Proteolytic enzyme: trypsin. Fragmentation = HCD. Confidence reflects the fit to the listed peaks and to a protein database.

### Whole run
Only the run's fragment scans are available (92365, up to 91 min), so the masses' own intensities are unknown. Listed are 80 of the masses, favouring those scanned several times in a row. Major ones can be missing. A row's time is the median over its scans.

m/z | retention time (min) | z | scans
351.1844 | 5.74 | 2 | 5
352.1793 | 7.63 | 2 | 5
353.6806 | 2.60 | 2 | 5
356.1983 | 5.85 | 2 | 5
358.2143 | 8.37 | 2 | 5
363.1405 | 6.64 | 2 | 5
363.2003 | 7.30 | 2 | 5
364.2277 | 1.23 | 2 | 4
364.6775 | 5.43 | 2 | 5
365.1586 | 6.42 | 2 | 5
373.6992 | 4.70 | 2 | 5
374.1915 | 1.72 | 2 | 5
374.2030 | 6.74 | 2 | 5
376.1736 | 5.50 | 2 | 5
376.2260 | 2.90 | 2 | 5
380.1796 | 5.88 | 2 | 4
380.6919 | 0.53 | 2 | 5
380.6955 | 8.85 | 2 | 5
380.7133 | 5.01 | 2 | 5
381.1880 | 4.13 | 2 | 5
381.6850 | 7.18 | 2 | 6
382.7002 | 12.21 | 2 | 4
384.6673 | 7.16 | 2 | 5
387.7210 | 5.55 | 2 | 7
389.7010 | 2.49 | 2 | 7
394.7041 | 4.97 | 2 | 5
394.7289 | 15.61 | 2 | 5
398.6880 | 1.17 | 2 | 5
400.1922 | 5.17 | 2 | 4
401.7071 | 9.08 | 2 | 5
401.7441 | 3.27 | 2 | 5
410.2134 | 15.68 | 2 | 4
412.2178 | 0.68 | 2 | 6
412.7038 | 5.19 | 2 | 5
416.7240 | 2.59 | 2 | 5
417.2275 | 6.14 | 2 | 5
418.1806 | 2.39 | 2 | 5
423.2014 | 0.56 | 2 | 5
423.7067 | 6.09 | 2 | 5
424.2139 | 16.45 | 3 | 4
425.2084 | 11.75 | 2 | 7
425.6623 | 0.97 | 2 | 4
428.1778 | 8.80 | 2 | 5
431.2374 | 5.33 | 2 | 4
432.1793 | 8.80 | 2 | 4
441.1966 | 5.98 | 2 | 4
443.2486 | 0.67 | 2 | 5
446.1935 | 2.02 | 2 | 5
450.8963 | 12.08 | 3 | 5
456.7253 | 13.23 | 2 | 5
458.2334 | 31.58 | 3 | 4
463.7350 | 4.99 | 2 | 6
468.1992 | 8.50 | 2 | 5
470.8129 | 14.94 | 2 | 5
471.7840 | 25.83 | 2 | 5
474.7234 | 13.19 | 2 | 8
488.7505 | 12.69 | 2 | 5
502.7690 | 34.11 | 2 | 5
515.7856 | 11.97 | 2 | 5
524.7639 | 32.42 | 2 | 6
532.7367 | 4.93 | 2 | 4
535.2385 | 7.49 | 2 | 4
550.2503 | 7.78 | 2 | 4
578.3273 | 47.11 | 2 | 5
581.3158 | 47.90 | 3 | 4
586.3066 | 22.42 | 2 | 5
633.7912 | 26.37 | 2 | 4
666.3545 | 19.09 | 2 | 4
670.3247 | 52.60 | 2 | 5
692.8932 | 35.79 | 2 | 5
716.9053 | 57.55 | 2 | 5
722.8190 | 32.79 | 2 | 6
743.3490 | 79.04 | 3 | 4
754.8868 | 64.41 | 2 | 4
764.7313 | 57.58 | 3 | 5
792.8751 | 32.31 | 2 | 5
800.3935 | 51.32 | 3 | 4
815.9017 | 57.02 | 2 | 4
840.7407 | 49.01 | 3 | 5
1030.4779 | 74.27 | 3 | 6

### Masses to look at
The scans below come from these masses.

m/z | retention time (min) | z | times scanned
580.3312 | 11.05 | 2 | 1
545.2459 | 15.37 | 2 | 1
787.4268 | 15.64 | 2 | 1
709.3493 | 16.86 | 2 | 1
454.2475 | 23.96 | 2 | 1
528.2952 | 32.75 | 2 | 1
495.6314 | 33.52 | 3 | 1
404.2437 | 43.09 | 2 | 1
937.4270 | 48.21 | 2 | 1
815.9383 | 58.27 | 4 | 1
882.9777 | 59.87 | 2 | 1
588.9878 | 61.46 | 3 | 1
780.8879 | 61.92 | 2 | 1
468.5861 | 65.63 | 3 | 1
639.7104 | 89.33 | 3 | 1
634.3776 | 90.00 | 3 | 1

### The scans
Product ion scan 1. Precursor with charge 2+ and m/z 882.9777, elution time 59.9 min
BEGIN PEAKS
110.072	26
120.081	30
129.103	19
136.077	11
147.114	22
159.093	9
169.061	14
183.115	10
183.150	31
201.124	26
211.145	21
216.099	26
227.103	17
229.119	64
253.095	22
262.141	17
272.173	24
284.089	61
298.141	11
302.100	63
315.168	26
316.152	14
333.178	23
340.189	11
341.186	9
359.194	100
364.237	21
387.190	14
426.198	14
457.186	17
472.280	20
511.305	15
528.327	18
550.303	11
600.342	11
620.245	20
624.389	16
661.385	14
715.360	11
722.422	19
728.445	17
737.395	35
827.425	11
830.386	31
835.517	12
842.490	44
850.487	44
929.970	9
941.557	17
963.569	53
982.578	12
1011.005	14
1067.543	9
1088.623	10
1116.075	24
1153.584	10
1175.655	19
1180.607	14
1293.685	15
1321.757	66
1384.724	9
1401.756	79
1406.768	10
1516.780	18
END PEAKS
Peak assignments:
110.072,Imm-H
120.081,Imm-F
129.103,y1-H2O
147.114,y1
201.124,a2
229.119,b2
262.141,y2
298.141,b3-H2O
316.152,b3
340.189,int(PEL)
341.186,y3-H2O
359.194,y3
364.237,int(IHI)
426.198,b4-H2O
472.280,y4
511.305,int(LFIH)
600.342,int(PELFI)
661.385,y11^2
722.422,y6
982.578,y8
1180.607,b10
1293.685,b11
1321.757,y11
1406.768,b12
Assignment: LDSQPELFIHIIPN(+0.98)K [almost certain]

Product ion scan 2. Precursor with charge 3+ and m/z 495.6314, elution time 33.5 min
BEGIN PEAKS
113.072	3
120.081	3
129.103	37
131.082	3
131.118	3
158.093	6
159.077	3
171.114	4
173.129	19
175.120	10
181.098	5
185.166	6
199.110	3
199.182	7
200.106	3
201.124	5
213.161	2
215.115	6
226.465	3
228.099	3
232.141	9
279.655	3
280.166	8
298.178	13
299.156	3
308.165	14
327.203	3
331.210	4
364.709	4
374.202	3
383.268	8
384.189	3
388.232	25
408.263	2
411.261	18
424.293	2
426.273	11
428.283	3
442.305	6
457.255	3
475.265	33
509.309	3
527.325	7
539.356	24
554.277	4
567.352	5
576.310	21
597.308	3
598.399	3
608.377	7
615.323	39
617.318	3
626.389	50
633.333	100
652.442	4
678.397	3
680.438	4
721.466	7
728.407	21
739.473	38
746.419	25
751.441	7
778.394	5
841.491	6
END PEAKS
Peak assignments:
131.082,int(GT-CO)
158.093,y1-NH3
159.077,int(GT)
171.114,int(IG)
173.129,int(TV-CO)
175.120,y1
185.166,int(VL-CO)
201.124,int(TV)
213.161,int(VL)
215.115,y2-NH3
232.141,y2
279.655,y6-H2O^2
308.165,y7-H2O^2
331.210,y3
364.709,y8-H2O^2
383.268,int(VLIG)
388.232,y4
408.263,b4-H2O
426.273,b4
457.255,y5-H2O
475.265,y5
509.309,b5-H2O
527.325,b5
576.310,y6
608.377,b6-H2O
615.323,y7-H2O
626.389,b6
633.333,y7
721.466,b7-H2O
728.407,y8-H2O
739.473,b7
746.419,y8
841.491,y9-H2O
Assignment: AIKP(+15.99)TVLIGTSGVGR [about even]

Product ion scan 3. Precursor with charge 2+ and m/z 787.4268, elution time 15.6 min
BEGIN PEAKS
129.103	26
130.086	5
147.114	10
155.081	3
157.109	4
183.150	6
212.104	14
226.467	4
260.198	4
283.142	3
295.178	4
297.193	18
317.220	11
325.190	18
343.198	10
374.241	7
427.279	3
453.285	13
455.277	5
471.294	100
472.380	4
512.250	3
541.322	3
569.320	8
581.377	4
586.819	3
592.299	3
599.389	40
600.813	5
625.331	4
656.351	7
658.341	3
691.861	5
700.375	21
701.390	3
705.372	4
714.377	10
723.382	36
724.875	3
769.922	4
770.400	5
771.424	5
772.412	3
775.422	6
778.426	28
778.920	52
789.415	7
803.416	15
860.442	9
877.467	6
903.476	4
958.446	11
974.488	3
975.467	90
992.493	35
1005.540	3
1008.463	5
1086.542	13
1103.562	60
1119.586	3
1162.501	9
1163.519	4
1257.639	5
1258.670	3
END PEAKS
Peak assignments:
129.103,y1-H2O
130.086,y1-NH3
147.114,y1
155.081,int(PG)
212.104,int(PGG)
260.198,y2
317.220,y3
325.190,int(PGGL)
374.241,y4
427.279,a4
455.277,b4
471.294,y5
541.322,a5
569.320,b5
592.299,b11-NH3^2
599.389,y6
600.813,b11^2
656.351,b6
700.375,y14-H2O^2
705.372,b14-H2O^2
714.377,b14^2
775.422,a7
778.426,precursor-H2O^2
778.920,precursor-NH3^2
803.416,b7
860.442,b8
958.446,b9-NH3
975.467,b9
1005.540,y10
1086.542,b10-NH3
1103.562,b10
1119.586,y11
1257.639,b12
Assignment: RGQINSFGDKPGGLK [almost certain]

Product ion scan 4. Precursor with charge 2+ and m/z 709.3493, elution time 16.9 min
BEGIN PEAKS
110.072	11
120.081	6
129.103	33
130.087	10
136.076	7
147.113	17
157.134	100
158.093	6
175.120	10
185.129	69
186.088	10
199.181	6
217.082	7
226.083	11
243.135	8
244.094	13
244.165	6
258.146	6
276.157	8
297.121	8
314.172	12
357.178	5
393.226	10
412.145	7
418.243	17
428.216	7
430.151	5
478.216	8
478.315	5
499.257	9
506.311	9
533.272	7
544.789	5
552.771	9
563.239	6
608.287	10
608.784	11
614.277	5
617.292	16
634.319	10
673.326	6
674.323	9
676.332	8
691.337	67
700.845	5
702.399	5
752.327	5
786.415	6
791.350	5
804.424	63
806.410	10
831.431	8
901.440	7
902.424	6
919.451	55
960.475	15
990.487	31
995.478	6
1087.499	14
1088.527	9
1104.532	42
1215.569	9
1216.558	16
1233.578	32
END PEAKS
Peak assignments:
129.103,y1-H2O
130.087,y1-NH3
147.113,y1
157.134,a2
158.093,int(NA-CO)
185.129,b2
186.088,int(NA)
217.082,int(TD)
226.083,int(EN-H2O)
243.135,int(LE)
244.094,int(EN)
314.172,b3
357.178,int(LEN)
418.243,y3
428.216,b4
499.257,b5
533.272,y4
552.771,y10^2
608.287,y11-H2O^2
608.784,y11-NH3^2
614.277,b6
617.292,y11^2
634.319,y5
673.326,y6-H2O
691.337,y6
700.845,precursor-NH3^2
786.415,y7-H2O
804.424,y7
901.440,y8-H2O
902.424,y8-NH3
919.451,y8
990.487,y9
1087.499,y10-NH3
1104.532,y10
1215.569,y11-H2O
1216.558,y11-NH3
1233.578,y11
Assignment: ALENADLGTDRDK [almost certain]

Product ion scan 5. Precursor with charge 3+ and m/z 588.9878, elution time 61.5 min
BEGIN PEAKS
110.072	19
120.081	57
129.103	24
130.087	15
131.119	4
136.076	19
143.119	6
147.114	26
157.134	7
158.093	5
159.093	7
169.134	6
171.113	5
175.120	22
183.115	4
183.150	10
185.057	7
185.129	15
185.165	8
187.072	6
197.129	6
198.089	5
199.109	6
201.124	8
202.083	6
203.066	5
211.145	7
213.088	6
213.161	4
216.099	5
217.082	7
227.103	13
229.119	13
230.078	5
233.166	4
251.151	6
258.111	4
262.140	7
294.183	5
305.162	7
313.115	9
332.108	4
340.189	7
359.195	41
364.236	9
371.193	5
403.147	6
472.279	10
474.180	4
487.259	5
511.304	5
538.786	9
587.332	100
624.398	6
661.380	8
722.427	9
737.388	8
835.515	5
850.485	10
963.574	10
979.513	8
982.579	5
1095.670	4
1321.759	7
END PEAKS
The same neutral mass as scan 1, at another charge, but 2 min later. Recurring here: that scan's y1, y2, y3, y4, y6, y8, y11 and y11^2.
Peak assignments:
110.072,Imm-H
120.081,Imm-F
129.103,y1-H2O
130.087,y1-NH3
147.114,y1
201.124,a2
229.119,b2
262.140,y2
340.189,int(PEL)
359.195,y3
364.236,int(IHI)
472.279,y4
487.259,int(PELF)
511.304,int(LFIH)
661.380,y11^2
722.427,y6
835.515,y7
982.579,y8
1095.670,y9
1321.759,y11
Assignment: LDSQPELFIHIIPN(+0.98)K [almost certain]

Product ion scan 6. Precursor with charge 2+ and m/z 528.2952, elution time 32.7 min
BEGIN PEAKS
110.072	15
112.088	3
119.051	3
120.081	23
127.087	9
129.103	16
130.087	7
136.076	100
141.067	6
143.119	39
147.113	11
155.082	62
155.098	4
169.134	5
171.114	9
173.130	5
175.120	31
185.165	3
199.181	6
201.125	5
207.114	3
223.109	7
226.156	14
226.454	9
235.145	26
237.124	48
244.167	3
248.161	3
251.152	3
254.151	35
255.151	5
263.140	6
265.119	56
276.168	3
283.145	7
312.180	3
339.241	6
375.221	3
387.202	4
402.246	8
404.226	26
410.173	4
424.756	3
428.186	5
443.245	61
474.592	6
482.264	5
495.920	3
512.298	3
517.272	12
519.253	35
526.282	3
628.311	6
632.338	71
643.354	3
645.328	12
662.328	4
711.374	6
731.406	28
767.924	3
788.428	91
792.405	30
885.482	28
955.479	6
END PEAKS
Peak assignments:
112.088,Imm-R-NH3
143.119,a2
171.114,b2
175.120,y1
254.151,int(PGV)
276.168,y2
387.202,y3-NH3
404.226,y3
443.245,y8^2
482.264,int(PGVID)
519.253,y4
632.338,y5
731.406,y6
788.428,y7
885.482,y8
Assignment: GLPGVIDQTR [almost certain]

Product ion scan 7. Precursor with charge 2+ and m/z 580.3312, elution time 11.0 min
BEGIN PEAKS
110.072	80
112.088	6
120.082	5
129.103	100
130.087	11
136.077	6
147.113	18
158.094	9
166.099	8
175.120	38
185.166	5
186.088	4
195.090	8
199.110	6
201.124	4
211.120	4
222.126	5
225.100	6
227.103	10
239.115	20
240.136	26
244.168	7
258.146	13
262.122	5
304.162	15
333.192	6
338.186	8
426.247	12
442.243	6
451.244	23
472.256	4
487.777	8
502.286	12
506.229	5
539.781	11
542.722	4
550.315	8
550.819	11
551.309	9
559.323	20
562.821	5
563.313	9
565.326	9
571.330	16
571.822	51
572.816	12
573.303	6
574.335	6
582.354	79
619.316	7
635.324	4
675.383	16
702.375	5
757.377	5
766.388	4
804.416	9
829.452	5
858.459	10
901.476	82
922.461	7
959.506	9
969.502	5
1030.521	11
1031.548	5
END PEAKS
Peak assignments: none
Assignment: not identified

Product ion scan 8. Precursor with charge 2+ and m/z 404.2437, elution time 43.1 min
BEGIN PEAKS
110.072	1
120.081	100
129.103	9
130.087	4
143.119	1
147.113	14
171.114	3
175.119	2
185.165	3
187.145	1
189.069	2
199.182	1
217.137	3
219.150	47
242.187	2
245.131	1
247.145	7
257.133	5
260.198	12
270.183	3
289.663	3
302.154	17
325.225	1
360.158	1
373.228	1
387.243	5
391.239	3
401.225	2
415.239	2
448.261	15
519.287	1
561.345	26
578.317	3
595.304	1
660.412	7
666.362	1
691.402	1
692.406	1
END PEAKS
Peak assignments:
120.081,Imm-F
129.103,y1-H2O
130.087,y1-NH3
143.119,int(IG-CO)
147.113,y1
171.114,int(IG)
189.069,int(GM)
217.137,int(MI-CO)
219.150,a2
242.187,y2-H2O
245.131,int(MI)
247.145,b2
260.198,y2
270.183,int(VIG)
302.154,int(IGM)
373.228,y3-H2O
391.239,y3
401.225,int(VIGM)
415.239,int(IGMI)
448.261,y4
561.345,y5
660.412,y6
Assignment: FVIGMIK [almost certain]

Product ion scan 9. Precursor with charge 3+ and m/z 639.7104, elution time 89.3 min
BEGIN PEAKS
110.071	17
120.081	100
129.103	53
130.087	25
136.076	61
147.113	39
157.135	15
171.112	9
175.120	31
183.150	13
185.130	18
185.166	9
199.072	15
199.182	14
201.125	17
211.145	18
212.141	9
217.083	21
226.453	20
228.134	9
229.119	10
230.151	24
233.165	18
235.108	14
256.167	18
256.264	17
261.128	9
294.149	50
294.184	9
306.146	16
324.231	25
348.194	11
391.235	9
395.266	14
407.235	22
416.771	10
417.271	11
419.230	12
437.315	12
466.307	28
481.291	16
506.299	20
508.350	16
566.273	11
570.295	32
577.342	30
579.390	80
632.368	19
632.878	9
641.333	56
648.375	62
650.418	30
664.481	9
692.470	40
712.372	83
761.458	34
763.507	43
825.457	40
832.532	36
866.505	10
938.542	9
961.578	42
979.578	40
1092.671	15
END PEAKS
Peak assignments:
129.103,y1-H2O
130.087,y1-NH3
136.076,Imm-Y
147.113,y1
157.135,int(IA-CO)
183.150,a2
185.130,int(IA)
199.072,int(SE-H2O)
211.145,b2
217.083,int(SE)
230.151,y2-CH4SO
235.108,int(AY)
256.167,int(IAA)
261.128,int(LM(+15.99))
294.149,y2
306.146,int(AAY)
324.231,b3
348.194,int(AYL)
395.266,int(PLIA)
407.235,y3
419.230,int(LAAY)
437.315,b4
466.307,int(PLIAA)
506.299,y4-CH4SO
508.350,b5
570.295,y4
579.390,b6
641.333,y5
648.375,y6-CH4SO
664.481,a7
692.470,b7
712.372,y6
761.458,y7-CH4SO
763.507,b8
825.457,y7
832.532,b9-H2O
938.542,y8
961.578,b10-H2O
979.578,b10
1092.671,b11
Assignment: IPLIAALASELLAAYLM(+15.99)K [almost certain]

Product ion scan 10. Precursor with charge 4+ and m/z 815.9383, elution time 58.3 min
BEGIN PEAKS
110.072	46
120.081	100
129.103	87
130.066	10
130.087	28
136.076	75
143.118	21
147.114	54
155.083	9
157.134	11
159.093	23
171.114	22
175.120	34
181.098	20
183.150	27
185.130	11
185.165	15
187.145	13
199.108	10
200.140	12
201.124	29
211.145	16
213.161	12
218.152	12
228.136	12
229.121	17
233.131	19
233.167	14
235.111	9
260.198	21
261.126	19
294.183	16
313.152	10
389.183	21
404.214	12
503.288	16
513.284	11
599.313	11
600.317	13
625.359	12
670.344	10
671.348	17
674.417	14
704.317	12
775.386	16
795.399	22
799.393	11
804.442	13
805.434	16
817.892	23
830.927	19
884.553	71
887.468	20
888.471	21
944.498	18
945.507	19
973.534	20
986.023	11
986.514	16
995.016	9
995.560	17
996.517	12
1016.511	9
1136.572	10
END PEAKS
Peak assignments:
110.072,Imm-H
129.103,y1-H2O
130.087,y1-NH3
136.076,Imm-Y
147.114,y1
185.165,a2
213.161,b2
228.136,int(GVA)
260.198,y2
313.152,int(NTP)
389.183,int(PYQ)
513.284,b4
600.317,b5
625.359,int(PLSVID)
671.348,b6
674.417,y6
830.927,b17^2
884.553,y8
887.468,b18^2
944.498,b19^2
986.023,b20-H2O^2
986.514,b20-NH3^2
995.016,b20^2
Assignment: LVYHSAPSSSGPLHGVALNTPYQPLSVIDLK [highly likely]

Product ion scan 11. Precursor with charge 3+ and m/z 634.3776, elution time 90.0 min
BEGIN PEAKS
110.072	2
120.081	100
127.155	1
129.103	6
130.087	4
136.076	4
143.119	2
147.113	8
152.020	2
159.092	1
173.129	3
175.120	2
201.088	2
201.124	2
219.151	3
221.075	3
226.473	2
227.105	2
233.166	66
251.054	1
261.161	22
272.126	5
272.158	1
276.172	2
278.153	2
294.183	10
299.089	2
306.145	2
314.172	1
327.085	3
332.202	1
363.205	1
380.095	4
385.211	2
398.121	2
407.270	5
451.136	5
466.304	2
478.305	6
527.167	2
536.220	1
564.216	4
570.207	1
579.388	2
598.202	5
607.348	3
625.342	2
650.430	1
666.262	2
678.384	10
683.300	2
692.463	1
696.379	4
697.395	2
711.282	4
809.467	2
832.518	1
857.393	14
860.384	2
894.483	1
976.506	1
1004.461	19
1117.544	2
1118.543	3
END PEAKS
Relative to scan 9, the neutral mass is about 16.00 Da lighter. Recurring here: that scan's b6, b7 and y1. Moved by the same mass: scan 9's y2 to 278.153, y5 to 625.342, y6 to 696.379, y7 to 809.467.
Peak assignments:
129.103,y1-H2O
130.087,y1-NH3
136.076,Imm-Y
147.113,y1
278.153,y2
579.388,b6
625.342,y5
692.463,b7
696.379,y6
697.395,y13^2
809.467,y7
832.518,b9-H2O
Assignment: IPLIAALASELLAAYLMK [highly likely]

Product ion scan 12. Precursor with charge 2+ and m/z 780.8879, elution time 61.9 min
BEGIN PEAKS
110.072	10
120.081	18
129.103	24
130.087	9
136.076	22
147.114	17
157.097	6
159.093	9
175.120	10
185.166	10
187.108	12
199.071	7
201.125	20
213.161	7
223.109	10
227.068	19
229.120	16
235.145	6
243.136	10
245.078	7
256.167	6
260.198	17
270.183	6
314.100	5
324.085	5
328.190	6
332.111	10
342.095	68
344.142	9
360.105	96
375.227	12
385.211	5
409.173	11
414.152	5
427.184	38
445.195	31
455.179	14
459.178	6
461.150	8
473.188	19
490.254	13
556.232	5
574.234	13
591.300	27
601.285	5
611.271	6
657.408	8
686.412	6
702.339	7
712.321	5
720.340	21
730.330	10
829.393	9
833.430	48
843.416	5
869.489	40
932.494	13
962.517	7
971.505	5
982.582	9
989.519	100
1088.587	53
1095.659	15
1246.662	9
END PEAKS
Peak assignments:
129.103,y1-H2O
130.087,y1-NH3
147.114,y1
157.097,int(VG)
185.166,int(IV-CO)
201.125,int(DI-CO)
213.161,int(IV)
227.068,b2-H2O
229.120,int(DI)
243.136,int(LE)
245.078,b2
256.167,int(VGV)
260.198,y2
270.183,int(IVG)
328.190,int(DIV)
332.111,a3
342.095,b3-H2O
360.105,b3
375.227,y3
385.211,int(DIVG)
445.195,a4
455.179,b4-H2O
461.150,int(ETDD)
473.188,b4
490.254,y4
591.300,y5
611.271,b6-H2O
702.339,y6-H2O
720.340,y6
833.430,y7
932.494,y8
971.505,y9-H2O
989.519,y9
1088.587,y10
Assignment: EDDIVGVLETDDIK [almost certain]

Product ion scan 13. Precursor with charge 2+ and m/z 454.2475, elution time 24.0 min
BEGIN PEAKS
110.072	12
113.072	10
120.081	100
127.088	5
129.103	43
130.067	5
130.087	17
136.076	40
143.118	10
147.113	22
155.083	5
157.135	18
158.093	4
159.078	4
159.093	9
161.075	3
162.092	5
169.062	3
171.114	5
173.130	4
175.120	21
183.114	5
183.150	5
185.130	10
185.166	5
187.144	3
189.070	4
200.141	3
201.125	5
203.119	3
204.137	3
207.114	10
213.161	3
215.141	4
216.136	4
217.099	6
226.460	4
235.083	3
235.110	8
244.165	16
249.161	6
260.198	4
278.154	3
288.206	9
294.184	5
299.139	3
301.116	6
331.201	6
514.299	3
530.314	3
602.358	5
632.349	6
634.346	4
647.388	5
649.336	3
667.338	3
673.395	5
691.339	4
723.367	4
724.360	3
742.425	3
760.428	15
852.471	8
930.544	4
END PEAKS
Peak assignments:
120.081,Imm-F
129.103,y1-H2O
130.087,y1-NH3
147.113,y1
207.114,a2
217.099,b2-H2O
235.110,b2
244.165,y2
249.161,y5-H2O^2
278.154,a3
331.201,y3
602.358,y6
673.395,y7
760.428,y8
Assignment: FSASLASPK [almost certain]

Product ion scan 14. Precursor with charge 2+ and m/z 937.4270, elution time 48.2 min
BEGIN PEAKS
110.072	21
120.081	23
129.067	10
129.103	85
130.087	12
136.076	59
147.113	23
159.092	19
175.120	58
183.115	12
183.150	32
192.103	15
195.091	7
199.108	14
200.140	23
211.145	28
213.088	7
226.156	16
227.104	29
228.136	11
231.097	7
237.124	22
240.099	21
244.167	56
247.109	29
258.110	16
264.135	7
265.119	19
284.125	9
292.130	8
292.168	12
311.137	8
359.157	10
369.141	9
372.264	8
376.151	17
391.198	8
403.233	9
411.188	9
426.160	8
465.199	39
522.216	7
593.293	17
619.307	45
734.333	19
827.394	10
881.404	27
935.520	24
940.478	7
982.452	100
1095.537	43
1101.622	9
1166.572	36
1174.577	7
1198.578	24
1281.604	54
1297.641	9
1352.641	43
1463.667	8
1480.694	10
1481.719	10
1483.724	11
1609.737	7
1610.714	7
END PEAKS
Peak assignments:
120.081,Imm-F
136.076,Imm-Y
175.120,y1
213.088,int(TE-H2O)
231.097,int(TE)
237.124,a2
240.099,int(EQ-H2O)
247.109,b2-H2O
258.110,int(EQ)
265.119,b2
359.157,int(TEQ)
376.151,b3-H2O
403.233,y3
522.216,b4
619.307,y5
734.333,y6
881.404,y7
982.452,y8
1095.537,y9
1166.572,y10
1281.604,y11
1352.641,y12
1463.667,y13-NH3
1480.694,y13
1609.737,y14
Assignment: YTEQADAITFDSEIDR [almost certain]
Probably mixed in: QYVWVGEANSSTYTIR, charge 2, m/z 937.46; its peaks: b2 292.130, b3 391.198, y11 1198.578, y12 1297.641, y13 1483.724

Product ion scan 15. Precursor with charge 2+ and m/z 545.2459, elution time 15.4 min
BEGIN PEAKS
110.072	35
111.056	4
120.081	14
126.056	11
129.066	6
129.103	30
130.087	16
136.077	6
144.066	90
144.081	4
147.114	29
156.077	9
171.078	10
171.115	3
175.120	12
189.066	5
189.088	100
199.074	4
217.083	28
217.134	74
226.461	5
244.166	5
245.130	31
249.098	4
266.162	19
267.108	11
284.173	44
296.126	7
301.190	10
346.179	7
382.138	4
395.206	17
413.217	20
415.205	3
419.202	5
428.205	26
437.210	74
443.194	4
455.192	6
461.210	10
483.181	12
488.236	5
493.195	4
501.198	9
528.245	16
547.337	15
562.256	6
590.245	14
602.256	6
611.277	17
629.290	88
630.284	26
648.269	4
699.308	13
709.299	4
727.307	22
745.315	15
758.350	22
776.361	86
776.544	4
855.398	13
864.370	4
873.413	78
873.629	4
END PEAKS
Peak assignments:
110.072,Imm-H
120.081,Imm-F
129.103,y1-H2O
130.087,y1-NH3
147.114,y1
189.088,a2
199.074,b2-H2O
217.083,b2
217.134,int(PF-CO)
245.130,int(PF)
249.098,int(EH-H2O)
266.162,y2-H2O
267.108,int(EH)
284.173,y2
296.126,b3-H2O
346.179,int(TPF)
382.138,int(DEH)
395.206,y3-H2O
413.217,y3
428.205,y7-H2O^2
437.210,y7^2
443.194,b4-H2O
461.210,b4
493.195,int(FTDE)
528.245,y4
562.256,b5
590.245,int(PFTDE)
611.277,y5-H2O
629.290,y5
727.307,int(PFTDEH)
758.350,y6-H2O
776.361,y6
855.398,y7-H2O
873.413,y7
Assignment: DTPFTDEHK [almost certain]

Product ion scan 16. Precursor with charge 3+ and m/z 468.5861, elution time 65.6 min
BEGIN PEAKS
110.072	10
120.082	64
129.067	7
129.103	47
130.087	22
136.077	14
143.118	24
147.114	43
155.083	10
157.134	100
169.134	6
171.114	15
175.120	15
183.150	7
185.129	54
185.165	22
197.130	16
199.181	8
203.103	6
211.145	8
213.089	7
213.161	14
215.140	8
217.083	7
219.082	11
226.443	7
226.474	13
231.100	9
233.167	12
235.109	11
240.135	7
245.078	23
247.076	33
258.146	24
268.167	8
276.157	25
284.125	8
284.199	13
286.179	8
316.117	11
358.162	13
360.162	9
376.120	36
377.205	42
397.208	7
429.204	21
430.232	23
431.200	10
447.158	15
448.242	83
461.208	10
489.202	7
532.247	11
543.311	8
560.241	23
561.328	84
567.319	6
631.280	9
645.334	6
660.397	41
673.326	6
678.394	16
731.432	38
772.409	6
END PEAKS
Peak assignments:
129.103,y1-H2O
130.087,y1-NH3
143.118,int(AV-CO)
147.114,y1
157.134,a2
171.114,int(AV)
185.129,b2
185.165,int(VI-CO)
203.103,int(TE-CO)
213.089,int(TE-H2O)
213.161,int(VI)
217.083,int(DE-CO)
219.082,int(MD-CO)
231.100,int(TE)
245.078,int(DE)
247.076,int(MD)
258.146,y2-H2O
268.167,int(IAT-H2O)
276.157,y2
284.199,int(IAV)
286.179,int(IAT)
358.162,int(DEI)
360.162,int(LMD)
376.120,int(MDE)
377.205,y3
430.232,y4-H2O
431.200,b4
448.242,y4
489.202,int(LMDE)
532.247,a5
543.311,y5-H2O
560.241,b5
561.328,y5
645.334,a6
660.397,y6
673.326,b6
731.432,y7
Assignment: ALMDEIAVIATEK [almost certain]

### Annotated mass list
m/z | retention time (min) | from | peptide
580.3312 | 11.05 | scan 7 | unknown
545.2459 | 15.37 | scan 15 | DTPFTDEHK
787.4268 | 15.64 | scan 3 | RGQINSFGDKPGGLK
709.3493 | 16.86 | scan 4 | ALENADLGTDRDK
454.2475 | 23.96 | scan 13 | FSASLASPK
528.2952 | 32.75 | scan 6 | GLPGVIDQTR
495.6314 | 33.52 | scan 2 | AIKP(+15.99)TVLIGTSGVGR (only a guess)
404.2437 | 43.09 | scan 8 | FVIGMIK
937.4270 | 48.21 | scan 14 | YTEQADAITFDSEIDR
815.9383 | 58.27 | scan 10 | LVYHSAPSSSGPLHGVALNTPYQPLSVIDLK
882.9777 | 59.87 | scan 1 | LDSQPELFIHIIPN(+0.98)K
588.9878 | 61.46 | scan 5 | LDSQPELFIHIIPN(+0.98)K
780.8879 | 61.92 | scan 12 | EDDIVGVLETDDIK
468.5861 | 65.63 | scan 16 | ALMDEIAVIATEK
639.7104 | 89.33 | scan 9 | IPLIAALASELLAAYLM(+15.99)K
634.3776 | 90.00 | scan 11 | IPLIAALASELLAAYLMK